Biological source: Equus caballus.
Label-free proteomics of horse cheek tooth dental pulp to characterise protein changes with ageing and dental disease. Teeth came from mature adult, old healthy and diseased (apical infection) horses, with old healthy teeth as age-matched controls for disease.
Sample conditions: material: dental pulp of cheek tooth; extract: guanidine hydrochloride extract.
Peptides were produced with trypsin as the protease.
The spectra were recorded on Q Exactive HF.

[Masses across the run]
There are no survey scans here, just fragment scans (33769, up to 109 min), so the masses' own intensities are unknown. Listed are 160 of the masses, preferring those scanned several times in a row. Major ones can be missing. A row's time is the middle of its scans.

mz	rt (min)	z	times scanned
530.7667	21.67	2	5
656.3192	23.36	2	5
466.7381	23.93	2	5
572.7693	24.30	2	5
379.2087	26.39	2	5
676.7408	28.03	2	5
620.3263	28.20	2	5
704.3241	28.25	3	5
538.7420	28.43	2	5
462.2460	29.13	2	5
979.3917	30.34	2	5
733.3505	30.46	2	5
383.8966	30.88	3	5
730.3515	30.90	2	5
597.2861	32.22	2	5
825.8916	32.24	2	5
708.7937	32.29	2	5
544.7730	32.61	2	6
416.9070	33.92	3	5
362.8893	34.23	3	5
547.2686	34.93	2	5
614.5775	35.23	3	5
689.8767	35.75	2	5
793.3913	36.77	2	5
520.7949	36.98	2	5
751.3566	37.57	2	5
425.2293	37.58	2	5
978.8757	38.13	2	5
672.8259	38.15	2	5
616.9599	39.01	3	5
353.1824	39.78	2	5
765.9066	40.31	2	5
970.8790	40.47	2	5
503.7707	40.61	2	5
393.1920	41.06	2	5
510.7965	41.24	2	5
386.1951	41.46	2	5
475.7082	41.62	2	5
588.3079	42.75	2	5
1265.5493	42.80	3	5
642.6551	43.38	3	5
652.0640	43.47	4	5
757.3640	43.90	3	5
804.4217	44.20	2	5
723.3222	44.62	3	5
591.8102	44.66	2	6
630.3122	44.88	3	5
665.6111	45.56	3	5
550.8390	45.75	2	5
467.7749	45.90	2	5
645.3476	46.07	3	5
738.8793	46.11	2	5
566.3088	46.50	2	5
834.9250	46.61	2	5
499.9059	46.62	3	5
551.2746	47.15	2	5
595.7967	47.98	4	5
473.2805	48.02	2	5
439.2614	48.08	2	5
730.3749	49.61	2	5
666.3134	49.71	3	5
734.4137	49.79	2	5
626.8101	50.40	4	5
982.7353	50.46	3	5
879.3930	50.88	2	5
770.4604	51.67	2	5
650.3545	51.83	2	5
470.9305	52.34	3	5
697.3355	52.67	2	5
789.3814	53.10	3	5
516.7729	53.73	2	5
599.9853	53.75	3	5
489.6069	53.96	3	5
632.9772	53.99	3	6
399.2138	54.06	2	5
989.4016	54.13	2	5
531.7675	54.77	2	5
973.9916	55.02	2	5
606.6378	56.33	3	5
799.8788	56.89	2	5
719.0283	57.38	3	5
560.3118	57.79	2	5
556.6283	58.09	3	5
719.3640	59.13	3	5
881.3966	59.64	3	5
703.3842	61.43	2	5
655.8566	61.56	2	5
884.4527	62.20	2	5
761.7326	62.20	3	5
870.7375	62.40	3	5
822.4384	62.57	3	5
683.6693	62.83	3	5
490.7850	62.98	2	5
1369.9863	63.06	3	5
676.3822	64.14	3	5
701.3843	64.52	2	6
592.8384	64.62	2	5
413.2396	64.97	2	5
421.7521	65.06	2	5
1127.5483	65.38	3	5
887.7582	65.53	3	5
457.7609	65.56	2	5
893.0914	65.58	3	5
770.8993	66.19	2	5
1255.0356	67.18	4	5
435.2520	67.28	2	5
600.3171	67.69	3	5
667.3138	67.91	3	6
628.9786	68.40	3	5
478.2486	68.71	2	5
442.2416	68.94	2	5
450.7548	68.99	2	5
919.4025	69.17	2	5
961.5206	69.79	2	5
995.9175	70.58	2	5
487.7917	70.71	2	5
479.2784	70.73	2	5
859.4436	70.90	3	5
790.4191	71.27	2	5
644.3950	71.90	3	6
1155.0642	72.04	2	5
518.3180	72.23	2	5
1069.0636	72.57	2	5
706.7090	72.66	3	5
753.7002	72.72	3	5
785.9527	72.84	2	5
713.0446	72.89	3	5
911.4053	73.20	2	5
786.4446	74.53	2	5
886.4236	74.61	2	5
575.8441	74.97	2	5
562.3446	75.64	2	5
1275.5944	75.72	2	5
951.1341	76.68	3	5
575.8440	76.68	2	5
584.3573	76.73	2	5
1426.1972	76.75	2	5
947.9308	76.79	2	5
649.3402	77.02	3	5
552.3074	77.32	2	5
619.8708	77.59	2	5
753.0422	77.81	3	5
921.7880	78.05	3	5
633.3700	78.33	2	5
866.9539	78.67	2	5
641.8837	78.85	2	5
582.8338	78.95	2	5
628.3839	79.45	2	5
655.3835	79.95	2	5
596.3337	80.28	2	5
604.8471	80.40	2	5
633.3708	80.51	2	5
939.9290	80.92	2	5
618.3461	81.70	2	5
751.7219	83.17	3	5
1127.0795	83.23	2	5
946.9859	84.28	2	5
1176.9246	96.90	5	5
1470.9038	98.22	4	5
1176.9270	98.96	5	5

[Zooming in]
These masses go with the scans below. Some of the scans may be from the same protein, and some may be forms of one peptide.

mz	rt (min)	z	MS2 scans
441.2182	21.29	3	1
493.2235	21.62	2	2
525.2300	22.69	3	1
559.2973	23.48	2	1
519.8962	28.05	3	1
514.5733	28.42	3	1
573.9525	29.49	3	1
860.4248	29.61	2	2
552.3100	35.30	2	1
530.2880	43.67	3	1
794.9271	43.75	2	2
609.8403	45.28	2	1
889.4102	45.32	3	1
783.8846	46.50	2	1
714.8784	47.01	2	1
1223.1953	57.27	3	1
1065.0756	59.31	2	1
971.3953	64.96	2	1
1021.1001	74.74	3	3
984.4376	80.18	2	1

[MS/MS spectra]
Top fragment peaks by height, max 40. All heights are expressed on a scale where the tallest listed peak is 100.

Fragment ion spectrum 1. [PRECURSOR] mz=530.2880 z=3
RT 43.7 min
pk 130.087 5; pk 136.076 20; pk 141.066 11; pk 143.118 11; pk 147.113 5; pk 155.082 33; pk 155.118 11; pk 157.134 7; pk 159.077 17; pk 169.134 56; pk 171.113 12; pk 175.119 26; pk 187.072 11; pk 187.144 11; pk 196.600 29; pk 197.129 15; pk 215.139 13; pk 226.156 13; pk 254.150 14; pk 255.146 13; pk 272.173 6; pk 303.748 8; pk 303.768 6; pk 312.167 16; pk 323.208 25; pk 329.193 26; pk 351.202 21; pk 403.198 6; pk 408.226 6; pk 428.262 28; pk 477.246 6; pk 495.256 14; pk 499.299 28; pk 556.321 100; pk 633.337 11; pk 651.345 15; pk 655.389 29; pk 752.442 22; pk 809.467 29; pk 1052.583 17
What each peak is: [(175.119, "y1"), (272.173, "y2"), (329.193, "y3"), (428.262, "y4"), (499.299, "y5"), (556.321, "y6"), (655.389, "y7"), (752.442, "y8"), (809.467, "y9"), (1052.583, "y12"), (187.072, "b2"), (255.146, "y2-NH3"), (312.167, "y3-NH3"), (159.077, "a2"), (143.118, "internal-AV-CO"), (155.082, "internal-PG"), (169.134, "internal-PV-CO"), (171.113, "internal-AV"), (197.129, "internal-PV"), (254.150, "internal-GPV"), (351.202, "internal-PGPV"), (408.226, "internal-PGPVG"), (495.256, "internal-PGPVGS")]
Sequence: GEPGPVGSVGPVGAVGPR
Posterior probability: 99%

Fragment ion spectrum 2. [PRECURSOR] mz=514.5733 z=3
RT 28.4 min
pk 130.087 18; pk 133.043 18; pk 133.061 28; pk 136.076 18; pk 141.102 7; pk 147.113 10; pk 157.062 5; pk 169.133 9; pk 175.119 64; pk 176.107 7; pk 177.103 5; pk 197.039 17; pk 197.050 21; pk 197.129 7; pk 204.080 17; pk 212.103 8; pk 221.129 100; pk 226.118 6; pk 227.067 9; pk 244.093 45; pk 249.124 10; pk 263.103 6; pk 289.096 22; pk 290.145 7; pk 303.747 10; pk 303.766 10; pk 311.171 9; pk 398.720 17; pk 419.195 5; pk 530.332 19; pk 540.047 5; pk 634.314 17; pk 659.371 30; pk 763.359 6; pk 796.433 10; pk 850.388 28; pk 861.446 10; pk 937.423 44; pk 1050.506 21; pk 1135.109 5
What each peak is: [(175.119, "y1"), (290.145, "y2"), (634.314, "y5"), (763.359, "y6"), (850.388, "y7"), (937.423, "y8"), (1050.506, "y9"), (249.124, "b2"), (221.129, "a2"), (244.093, "internal-DQ"), (263.103, "internal-FD")]
Sequence: TFDQLSSEESKDR
Posterior probability: 99%

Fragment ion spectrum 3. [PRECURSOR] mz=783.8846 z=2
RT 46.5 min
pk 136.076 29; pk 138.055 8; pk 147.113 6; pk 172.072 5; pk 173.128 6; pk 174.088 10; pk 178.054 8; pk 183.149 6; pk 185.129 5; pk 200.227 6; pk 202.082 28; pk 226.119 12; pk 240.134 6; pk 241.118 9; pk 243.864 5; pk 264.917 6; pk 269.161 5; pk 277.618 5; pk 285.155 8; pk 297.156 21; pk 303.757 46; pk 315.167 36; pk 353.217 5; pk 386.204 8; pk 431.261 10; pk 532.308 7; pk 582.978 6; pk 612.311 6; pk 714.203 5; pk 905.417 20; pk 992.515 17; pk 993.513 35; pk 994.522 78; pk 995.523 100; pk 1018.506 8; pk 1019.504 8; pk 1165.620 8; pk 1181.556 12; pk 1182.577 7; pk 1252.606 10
What each peak is: [(147.113, "y1"), (431.261, "y4"), (532.308, "y5"), (905.417, "y8"), (1018.506, "y9"), (1252.606, "y11"), (202.082, "b2"), (315.167, "b3"), (386.204, "b4"), (297.156, "b3-H2O"), (174.088, "a2"), (285.155, "internal-GNL"), (136.076, "immonium Y"), (1019.504, "y9 13C")]
Sequence: NSIAYLDEETGNLK
Posterior probability: 99%

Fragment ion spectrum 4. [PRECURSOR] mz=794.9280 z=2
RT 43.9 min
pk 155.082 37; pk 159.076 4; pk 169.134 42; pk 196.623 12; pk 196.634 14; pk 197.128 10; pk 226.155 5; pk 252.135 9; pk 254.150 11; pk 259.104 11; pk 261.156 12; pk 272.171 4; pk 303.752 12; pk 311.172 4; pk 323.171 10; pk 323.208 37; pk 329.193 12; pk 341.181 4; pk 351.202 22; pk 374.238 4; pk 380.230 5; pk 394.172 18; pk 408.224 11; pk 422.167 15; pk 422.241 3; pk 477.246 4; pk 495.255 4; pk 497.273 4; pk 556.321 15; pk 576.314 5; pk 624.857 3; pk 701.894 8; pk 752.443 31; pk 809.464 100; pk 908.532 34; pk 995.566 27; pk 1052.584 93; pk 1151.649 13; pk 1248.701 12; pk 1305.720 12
Same neutral mass as scan 1, in a different charge state and at about the same time. The peaks in common include scan 1's y2, y3, y6, y8, y9 and y12.
What each peak is: [(272.171, "y2"), (329.193, "y3"), (556.321, "y6"), (752.443, "y8"), (809.464, "y9"), (908.532, "y10"), (995.566, "y11"), (1052.584, "y12"), (1151.649, "y13"), (1248.701, "y14"), (624.857, "y14^2"), (1305.720, "y15"), (701.894, "y16^2"), (159.076, "a2"), (155.082, "internal-PG"), (169.134, "internal-PV-CO"), (197.128, "internal-PV"), (252.135, "internal-PGP"), (254.150, "internal-GPV"), (311.172, "internal-GPVG"), (341.181, "internal-PVGS"), (351.202, "internal-PGPV"), (408.224, "internal-PGPVG"), (495.255, "internal-PGPVGS"), (497.273, "internal-PVGSVG")]
Sequence: GEPGPVGSVGPVGAVGPR
Posterior probability: 99%

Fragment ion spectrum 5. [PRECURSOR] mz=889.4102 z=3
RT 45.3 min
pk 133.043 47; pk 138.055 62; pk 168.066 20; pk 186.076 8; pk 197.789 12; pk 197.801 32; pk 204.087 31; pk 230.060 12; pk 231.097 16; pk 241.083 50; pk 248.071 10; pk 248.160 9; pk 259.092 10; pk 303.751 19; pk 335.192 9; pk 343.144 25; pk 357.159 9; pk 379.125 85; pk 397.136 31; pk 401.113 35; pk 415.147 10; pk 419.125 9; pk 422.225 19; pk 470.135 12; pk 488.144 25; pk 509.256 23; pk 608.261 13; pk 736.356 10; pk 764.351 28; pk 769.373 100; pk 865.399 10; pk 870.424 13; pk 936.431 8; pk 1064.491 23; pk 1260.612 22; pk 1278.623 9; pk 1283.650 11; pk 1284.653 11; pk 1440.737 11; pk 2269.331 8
What each peak is: [(248.160, "y2"), (335.192, "y3"), (422.225, "y4"), (509.256, "y5"), (769.373, "y7"), (870.424, "y8"), (1283.650, "y12"), (259.092, "b2"), (419.125, "b3"), (241.083, "b2-H2O"), (401.113, "b3-H2O"), (488.144, "b4-H2O"), (231.097, "a2"), (357.159, "internal-PVC[Carbamidomethyl]"), (608.261, "internal-PVC[Carbamidomethyl]GGH"), (133.043, "immonium C(cam)"), (1284.653, "y12 13C")]
Sequence: EEC[Carbamidomethyl]SIPVC[Carbamidomethyl]GGHGVTAQLTPYSSSTK selected as M+1
Posterior probability: 40%
Not ruled out: EEC[Carbamidomethyl]SIPVC[Carbamidomethyl]GGHGVTAQ[Deamidated]LTPYSSSTK (35%); other (25%)

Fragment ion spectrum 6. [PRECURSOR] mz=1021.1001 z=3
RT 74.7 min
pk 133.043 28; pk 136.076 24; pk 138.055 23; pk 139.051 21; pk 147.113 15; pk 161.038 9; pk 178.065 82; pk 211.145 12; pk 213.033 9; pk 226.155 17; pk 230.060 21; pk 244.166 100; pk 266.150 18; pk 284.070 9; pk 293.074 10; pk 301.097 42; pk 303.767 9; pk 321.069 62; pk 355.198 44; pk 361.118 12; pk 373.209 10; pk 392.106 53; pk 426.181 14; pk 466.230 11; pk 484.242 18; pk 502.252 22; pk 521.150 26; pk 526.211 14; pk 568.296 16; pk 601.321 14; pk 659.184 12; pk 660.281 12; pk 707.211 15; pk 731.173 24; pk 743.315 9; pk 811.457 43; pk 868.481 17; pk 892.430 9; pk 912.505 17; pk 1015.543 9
What each peak is: nothing assigned
Sequence: none found

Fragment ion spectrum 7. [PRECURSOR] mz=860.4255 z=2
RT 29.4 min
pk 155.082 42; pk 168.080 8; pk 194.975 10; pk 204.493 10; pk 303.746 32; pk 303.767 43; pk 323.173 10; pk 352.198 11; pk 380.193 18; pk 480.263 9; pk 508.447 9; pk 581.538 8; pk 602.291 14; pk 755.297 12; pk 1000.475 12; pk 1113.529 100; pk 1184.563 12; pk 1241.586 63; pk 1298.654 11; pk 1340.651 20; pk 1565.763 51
What each peak is: [(602.291, "y6"), (1000.475, "y11"), (1113.529, "y12"), (1184.563, "y13"), (1241.586, "y14"), (1340.651, "y15"), (1565.763, "y18"), (155.082, "b2"), (380.193, "b5"), (352.198, "a5"), (323.173, "internal-PPGA")]
Sequence: GPPGAVGAP[Oxidation]GVNGAP[Oxidation]GEAGR
Posterior probability: 40%
Not ruled out: other (60%)

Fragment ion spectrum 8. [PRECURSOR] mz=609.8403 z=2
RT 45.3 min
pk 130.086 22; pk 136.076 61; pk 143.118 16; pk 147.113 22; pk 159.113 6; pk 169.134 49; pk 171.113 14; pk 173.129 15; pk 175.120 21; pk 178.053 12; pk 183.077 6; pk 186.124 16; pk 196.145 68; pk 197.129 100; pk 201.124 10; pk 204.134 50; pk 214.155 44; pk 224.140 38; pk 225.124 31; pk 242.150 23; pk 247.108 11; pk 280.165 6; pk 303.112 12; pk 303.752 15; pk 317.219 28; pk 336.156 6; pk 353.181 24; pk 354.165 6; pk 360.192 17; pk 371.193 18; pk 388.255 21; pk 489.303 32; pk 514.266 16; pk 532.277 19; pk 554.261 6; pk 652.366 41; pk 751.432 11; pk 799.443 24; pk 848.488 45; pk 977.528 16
What each peak is: [(147.113, "y1"), (204.134, "y2"), (317.219, "y3"), (388.255, "y4"), (489.303, "y5"), (652.366, "y6"), (751.432, "y7"), (848.488, "y8"), (977.528, "y9"), (242.150, "b2"), (371.193, "b3"), (130.086, "y1-NH3"), (186.124, "y2-H2O"), (224.140, "b2-H2O"), (225.124, "b2-NH3"), (353.181, "b3-H2O"), (354.165, "b3-NH3"), (214.155, "a2"), (143.118, "internal-LG-CO"), (169.134, "internal-PV-CO"), (171.113, "internal-LG"), (197.129, "internal-PV"), (336.156, "internal-YTA"), (360.192, "internal-PVY"), (532.277, "internal-PVYTA"), (136.076, "immonium Y")]
Sequence: QLEPVYTALGK
Posterior probability: 99%

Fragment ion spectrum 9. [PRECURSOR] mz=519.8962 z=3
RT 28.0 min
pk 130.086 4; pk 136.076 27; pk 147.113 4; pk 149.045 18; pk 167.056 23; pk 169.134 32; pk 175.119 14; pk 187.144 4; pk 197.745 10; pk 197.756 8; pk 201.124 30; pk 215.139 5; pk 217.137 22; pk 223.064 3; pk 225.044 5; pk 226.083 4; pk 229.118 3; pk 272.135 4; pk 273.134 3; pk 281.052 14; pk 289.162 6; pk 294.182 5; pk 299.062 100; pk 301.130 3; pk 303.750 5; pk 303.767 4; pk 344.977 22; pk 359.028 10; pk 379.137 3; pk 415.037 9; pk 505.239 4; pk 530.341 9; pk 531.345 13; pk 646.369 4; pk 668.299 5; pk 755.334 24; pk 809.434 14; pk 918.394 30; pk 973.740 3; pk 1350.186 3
What each peak is: [(175.119, "y1"), (289.162, "y2"), (505.239, "y4"), (668.299, "y5"), (755.334, "y6"), (918.394, "y7"), (272.135, "y2-NH3"), (217.137, "a2"), (136.076, "immonium Y")]
Sequence: IMNGSHYSYSENR
Posterior probability: 99%

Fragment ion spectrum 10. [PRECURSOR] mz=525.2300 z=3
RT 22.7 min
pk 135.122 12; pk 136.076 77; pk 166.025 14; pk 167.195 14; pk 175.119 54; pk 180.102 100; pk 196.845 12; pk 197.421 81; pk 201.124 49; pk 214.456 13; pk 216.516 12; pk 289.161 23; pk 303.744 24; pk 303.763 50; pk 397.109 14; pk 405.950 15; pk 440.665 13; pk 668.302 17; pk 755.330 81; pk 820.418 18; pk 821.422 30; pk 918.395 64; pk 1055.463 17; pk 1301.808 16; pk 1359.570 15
Against scan 9, the neutral mass is about 16.00 Da heavier. The peaks in common include scan 9's y1, y2, y5, y6 and y7.
What each peak is: [(175.119, "y1"), (289.161, "y2"), (668.302, "y5"), (755.330, "y6"), (918.395, "y7"), (1055.463, "y8"), (136.076, "immonium Y")]
Sequence: IM[Oxidation]NGSHYSYSENR
Posterior probability: 99%

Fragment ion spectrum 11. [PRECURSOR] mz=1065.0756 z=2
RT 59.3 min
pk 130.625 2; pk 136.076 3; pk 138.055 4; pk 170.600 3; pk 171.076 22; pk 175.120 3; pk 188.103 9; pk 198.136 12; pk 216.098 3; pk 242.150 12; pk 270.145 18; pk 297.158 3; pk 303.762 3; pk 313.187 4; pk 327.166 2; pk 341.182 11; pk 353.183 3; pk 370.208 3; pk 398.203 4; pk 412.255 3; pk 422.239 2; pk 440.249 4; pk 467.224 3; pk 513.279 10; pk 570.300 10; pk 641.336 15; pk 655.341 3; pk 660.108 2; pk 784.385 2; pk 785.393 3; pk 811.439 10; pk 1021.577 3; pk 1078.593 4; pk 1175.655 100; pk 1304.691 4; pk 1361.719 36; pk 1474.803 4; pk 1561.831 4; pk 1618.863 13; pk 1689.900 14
What each peak is: [(175.120, "y1"), (513.279, "y5"), (570.300, "y6"), (641.336, "y7"), (811.439, "y9"), (1021.577, "y11"), (1078.593, "y12"), (1175.655, "y13"), (1304.691, "y14"), (1361.719, "y15"), (1474.803, "y16"), (1561.831, "y17"), (1618.863, "y18"), (1689.900, "y19"), (341.182, "b4"), (440.249, "b5"), (655.341, "b8"), (422.239, "b5-H2O"), (313.187, "a4"), (412.255, "a5"), (171.076, "internal-P[Oxidation]G"), (216.098, "internal-AGS"), (242.150, "internal-GIA"), (270.145, "internal-P[Oxidation]GV"), (398.203, "internal-P[Oxidation]GVAG")]
Sequence: GLP[Oxidation]GVAGSLGEPGPLGIAGPP[Oxidation]GAR
Posterior probability: 70%
Not ruled out: other (30%)

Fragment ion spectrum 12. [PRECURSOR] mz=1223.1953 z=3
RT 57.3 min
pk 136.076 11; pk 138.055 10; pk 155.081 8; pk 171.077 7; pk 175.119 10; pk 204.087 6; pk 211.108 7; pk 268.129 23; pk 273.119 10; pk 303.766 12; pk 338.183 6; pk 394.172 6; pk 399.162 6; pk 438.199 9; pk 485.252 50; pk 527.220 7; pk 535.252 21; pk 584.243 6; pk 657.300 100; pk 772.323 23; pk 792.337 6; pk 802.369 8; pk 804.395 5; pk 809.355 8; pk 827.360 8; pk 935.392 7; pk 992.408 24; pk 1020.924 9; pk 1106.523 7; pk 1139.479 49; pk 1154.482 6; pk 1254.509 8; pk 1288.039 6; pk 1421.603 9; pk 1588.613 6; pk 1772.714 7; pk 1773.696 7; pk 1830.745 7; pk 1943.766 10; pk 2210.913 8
What each peak is: [(175.119, "y1"), (338.183, "y2"), (485.252, "y3"), (657.300, "y5"), (772.323, "y6"), (935.392, "y7"), (992.408, "y8"), (1139.479, "y9"), (1254.509, "y10"), (1588.613, "y14"), (1772.714, "y16"), (273.119, "b3"), (827.360, "b10"), (399.162, "b5-H2O"), (527.220, "b6-H2O"), (584.243, "b7-H2O"), (809.355, "b10-H2O"), (155.081, "internal-GP"), (171.077, "internal-GP[Oxidation]"), (211.108, "internal-PP[Oxidation]"), (268.129, "internal-P[Oxidation]GP"), (438.199, "internal-P[Oxidation]GPP[Oxidation]G"), (535.252, "internal-P[Oxidation]GPP[Oxidation]GP"), (136.076, "immonium Y")]
Sequence: GSQGSQGPAGP[Oxidation]P[Oxidation]GPP[Oxidation]GPP[Oxidation]GPPGPSGGGYDFGYDGDFYR
Posterior probability: 10%
Not ruled out: GSQGSQGPAGP[Oxidation]P[Oxidation]GPP[Oxidation]GPPGPP[Oxidation]GPSGGGYDFGYDGDFYR (10%); GSQGSQGPAGPP[Oxidation]GP[Oxidation]P[Oxidation]GPP[Oxidation]GPPGPSGGGYDFGYDGDFYR (10%); GSQGSQGPAGPP[Oxidation]GP[Oxidation]P[Oxidation]GPPGPP[Oxidation]GPSGGGYDFGYDGDFYR (10%); other (60%)

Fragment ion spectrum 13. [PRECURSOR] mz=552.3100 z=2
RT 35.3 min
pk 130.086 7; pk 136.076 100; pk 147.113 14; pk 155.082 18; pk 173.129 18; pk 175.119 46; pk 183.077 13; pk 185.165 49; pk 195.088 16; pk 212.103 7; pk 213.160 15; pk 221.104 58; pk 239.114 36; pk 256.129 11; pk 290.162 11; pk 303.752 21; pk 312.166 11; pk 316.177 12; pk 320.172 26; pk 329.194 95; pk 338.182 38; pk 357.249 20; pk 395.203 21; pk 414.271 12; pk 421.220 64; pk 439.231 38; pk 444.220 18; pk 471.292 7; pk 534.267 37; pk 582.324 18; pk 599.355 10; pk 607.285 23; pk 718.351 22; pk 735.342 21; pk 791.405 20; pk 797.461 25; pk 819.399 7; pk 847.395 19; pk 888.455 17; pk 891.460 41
What each peak is: [(147.113, "y1"), (357.249, "y3"), (414.271, "y4"), (471.292, "y5"), (599.355, "y6"), (891.460, "y8"), (213.160, "b2"), (130.086, "y1-NH3"), (582.324, "y6-NH3"), (185.165, "a2"), (212.103, "internal-GGP"), (136.076, "immonium Y")]
Sequence: LVYEQGGPLK
Posterior probability: 99%

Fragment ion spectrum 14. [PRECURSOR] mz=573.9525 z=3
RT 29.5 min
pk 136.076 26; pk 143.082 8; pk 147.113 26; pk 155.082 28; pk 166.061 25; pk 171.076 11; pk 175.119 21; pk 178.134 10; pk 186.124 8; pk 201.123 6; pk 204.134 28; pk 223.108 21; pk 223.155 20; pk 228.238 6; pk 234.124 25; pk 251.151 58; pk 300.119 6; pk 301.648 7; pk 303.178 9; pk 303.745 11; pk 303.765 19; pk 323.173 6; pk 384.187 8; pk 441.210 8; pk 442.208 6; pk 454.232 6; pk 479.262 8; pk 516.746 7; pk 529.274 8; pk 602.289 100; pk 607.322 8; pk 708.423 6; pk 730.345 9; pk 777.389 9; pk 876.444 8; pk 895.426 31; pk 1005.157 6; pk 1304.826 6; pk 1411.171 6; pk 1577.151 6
What each peak is: [(175.119, "y1"), (303.178, "y3"), (602.289, "y6"), (301.648, "y6^2"), (730.345, "y8"), (155.082, "b2"), (479.262, "b6"), (607.322, "b8"), (777.389, "b10"), (234.124, "b3-H2O"), (300.119, "internal-P[Oxidation]GE"), (323.173, "internal-PPGA"), (384.187, "internal-P[Oxidation]GVN"), (441.210, "internal-P[Oxidation]GVNG")]
Sequence: GPPGAVGAP[Oxidation]GVNGAP[Oxidation]GEAGR
Posterior probability: 40%
Not ruled out: other (60%)

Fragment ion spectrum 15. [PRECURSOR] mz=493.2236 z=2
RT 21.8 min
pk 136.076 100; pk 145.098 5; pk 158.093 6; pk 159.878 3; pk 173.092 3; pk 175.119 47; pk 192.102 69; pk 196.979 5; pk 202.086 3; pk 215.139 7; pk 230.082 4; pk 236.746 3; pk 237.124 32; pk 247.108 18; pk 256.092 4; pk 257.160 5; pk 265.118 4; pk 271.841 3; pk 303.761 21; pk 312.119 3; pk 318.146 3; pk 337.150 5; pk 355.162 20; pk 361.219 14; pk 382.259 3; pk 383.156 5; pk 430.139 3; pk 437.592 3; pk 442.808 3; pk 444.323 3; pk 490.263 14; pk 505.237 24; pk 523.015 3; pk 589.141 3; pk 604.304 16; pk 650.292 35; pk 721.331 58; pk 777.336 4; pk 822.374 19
What each peak is: [(175.119, "y1"), (361.219, "y3"), (490.263, "y4"), (650.292, "y5"), (721.331, "y6"), (822.374, "y7"), (265.118, "b2"), (158.093, "y1-NH3"), (257.160, "y2-NH3"), (247.108, "b2-H2O"), (318.146, "b3-H2O"), (237.124, "a2"), (145.098, "internal-TA-CO"), (173.092, "internal-TA"), (136.076, "immonium Y")]
Sequence: YTAC[Carbamidomethyl]ESVR
Posterior probability: 99%

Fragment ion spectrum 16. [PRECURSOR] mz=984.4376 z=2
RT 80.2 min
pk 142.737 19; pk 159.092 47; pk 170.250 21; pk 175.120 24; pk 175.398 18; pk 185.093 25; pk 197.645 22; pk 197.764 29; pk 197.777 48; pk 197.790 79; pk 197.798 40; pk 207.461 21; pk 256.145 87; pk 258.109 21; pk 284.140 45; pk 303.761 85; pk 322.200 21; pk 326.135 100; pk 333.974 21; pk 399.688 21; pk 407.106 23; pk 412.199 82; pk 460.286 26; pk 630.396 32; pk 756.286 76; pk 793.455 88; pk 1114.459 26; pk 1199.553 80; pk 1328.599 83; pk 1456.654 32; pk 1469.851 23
What each peak is: [(175.120, "y1"), (460.286, "y4"), (630.396, "y6"), (793.455, "y7"), (1199.553, "y10"), (1328.599, "y11"), (1456.654, "y12"), (326.135, "b3"), (407.106, "internal-C[Carbamidomethyl]MD"), (412.199, "internal-PWQ"), (159.092, "immonium W")]
Sequence: [Acetyl]-ADPWQEC[Carbamidomethyl]MDYAVTLAR
Posterior probability: 99%

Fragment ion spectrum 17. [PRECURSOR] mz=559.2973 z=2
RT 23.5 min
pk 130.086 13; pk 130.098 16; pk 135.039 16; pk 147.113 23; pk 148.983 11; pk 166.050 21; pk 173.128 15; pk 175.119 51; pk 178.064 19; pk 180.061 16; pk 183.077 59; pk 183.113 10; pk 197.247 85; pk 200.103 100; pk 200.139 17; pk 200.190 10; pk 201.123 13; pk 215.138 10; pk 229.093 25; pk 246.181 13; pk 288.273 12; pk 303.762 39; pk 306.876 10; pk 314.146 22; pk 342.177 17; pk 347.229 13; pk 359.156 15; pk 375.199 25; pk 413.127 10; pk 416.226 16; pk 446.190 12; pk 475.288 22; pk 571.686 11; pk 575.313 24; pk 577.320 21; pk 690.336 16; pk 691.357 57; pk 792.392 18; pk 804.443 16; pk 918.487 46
What each peak is: [(147.113, "y1"), (246.181, "y2"), (475.288, "y5"), (691.357, "y7"), (804.443, "y8"), (918.487, "y9"), (200.103, "b2"), (314.146, "b3"), (130.086, "y1-NH3"), (183.077, "b2-NH3"), (359.156, "internal-ESAA")]
Sequence: AQNLSESAAVK
Posterior probability: 99%

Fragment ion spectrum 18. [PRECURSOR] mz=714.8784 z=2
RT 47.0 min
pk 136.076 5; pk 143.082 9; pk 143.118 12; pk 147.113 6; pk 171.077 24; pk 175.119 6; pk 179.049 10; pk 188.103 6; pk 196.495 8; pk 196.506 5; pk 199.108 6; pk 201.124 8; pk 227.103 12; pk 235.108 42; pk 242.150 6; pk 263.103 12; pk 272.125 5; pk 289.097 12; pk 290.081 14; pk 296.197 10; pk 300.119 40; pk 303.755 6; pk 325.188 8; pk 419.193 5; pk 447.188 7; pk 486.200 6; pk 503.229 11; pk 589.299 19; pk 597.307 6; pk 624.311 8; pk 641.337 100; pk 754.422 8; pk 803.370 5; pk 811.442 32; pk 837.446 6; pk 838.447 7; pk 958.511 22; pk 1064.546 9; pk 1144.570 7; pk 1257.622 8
What each peak is: [(179.049, "y1"), (503.229, "y4"), (803.370, "y7"), (201.124, "b2"), (289.097, "y2-H2O"), (290.081, "y2-NH3"), (486.200, "y4-NH3"), (296.197, "b3-H2O")]
Sequence: VTIAGLAGKDPVQC[Carbamidomethyl]
Posterior probability: 80%
Not ruled out: other (20%)

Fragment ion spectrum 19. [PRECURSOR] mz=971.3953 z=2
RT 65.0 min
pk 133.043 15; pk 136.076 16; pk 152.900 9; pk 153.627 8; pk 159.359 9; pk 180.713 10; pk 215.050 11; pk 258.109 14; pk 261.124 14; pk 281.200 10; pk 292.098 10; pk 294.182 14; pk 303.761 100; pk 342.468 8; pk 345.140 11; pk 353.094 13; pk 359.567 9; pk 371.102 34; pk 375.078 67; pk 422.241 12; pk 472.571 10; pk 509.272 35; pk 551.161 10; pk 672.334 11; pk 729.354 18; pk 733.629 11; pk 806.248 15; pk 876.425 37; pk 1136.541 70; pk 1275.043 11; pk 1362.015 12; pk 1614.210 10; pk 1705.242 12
What each peak is: [(294.182, "y2"), (422.241, "y4"), (509.272, "y5"), (672.334, "y6"), (729.354, "y7"), (876.425, "y8"), (1136.541, "y10"), (215.050, "b2"), (375.078, "b3"), (806.248, "b7"), (258.109, "internal-QE"), (261.124, "internal-PY"), (345.140, "internal-SQE"), (133.043, "immonium C(cam)"), (136.076, "immonium Y")]
Sequence: C[Pyro-carbamidomethyl]AC[Carbamidomethyl]SSQEPYFGYSGAFK
Posterior probability: 75%
Not ruled out: other (25%)

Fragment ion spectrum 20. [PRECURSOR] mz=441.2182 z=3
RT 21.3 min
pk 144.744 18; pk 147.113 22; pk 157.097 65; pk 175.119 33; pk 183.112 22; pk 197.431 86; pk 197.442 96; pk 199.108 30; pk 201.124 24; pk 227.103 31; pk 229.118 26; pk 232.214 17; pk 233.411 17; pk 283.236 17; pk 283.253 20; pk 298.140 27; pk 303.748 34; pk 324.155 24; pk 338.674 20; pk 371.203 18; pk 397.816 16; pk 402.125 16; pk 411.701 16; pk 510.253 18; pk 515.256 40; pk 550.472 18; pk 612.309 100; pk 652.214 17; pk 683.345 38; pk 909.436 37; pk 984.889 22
What each peak is: [(147.113, "y1"), (371.203, "y3"), (515.256, "y5"), (612.309, "y6"), (683.345, "y7"), (909.436, "y9"), (229.118, "b2"), (510.253, "b5"), (298.140, "b3-H2O"), (201.124, "a2"), (324.155, "internal-PPE")]
Sequence: LDSPPEAPSGHSK
Posterior probability: 99%

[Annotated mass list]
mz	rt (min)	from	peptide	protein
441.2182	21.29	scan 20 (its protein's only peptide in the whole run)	LDSPPEAPSGHSK	PYCR1 (rests on one peptide)
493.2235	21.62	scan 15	YTAC[Carbamidomethyl]ESVR	Prothrombin (F7BFJ1)
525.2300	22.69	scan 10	IM[Oxidation]NGSHYSYSENR	PARK7
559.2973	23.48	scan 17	AQNLSESAAVK	PARK7
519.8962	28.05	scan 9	IMNGSHYSYSENR	PARK7
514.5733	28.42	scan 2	TFDQLSSEESKDR	RCN1
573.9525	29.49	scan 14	GPPGAVGAP[Oxidation]GVNGAP[Oxidation]GEAGR (only a guess)	COL1A2, if the peptide is right
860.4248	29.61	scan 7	GPPGAVGAP[Oxidation]GVNGAP[Oxidation]GEAGR (only a guess)	COL1A2, if the peptide is right
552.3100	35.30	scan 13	LVYEQGGPLK	PEBP1
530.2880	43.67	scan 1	GEPGPVGSVGPVGAVGPR	COL1A2
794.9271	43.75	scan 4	GEPGPVGSVGPVGAVGPR	COL1A2
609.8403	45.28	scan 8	QLEPVYTALGK	PDIA4
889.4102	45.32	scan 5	EEC[Carbamidomethyl]SIPVC[Carbamidomethyl]GGHGVTAQLTPYSSSTK selected as M+1 (only a guess)	Prothrombin (F7BFJ1), if the peptide is right
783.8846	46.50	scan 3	NSIAYLDEETGNLK	COL1A2
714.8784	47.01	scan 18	VTIAGLAGKDPVQC[Carbamidomethyl] (uncertain)	PARK7, if the peptide is right
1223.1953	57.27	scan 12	GSQGSQGPAGP[Oxidation]P[Oxidation]GPP[Oxidation]GPP[Oxidation]GPPGPSGGGYDFGYDGDFYR (only a guess)	COL1A2, if the peptide is right
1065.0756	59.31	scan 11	GLP[Oxidation]GVAGSLGEPGPLGIAGPP[Oxidation]GAR (uncertain)	COL1A2, if the peptide is right
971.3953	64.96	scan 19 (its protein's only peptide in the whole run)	C[Pyro-carbamidomethyl]AC[Carbamidomethyl]SSQEPYFGYSGAFK (uncertain)	LTF, if the peptide is right (rests on one peptide)
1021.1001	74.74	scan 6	no label	-
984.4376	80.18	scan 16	[Acetyl]-ADPWQEC[Carbamidomethyl]MDYAVTLAR	IMPA1

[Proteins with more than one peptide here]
- Scans 1, 3 and 4: 2 peptides of Collagen type I alpha 2 chain (COL1A2, F6RTI8). These scans cover residues 977-994 and 1272-1285 of its 1364 residues. Scans 7, 11, 12 and 14 may belong here too.
- Scans 9, 10 and 17: 2 peptides of protein deglycase (PARK7, F6WPB4). These scans cover residues 98-108 and 152-164 of its 208 residues. Scan 18 may belong here too.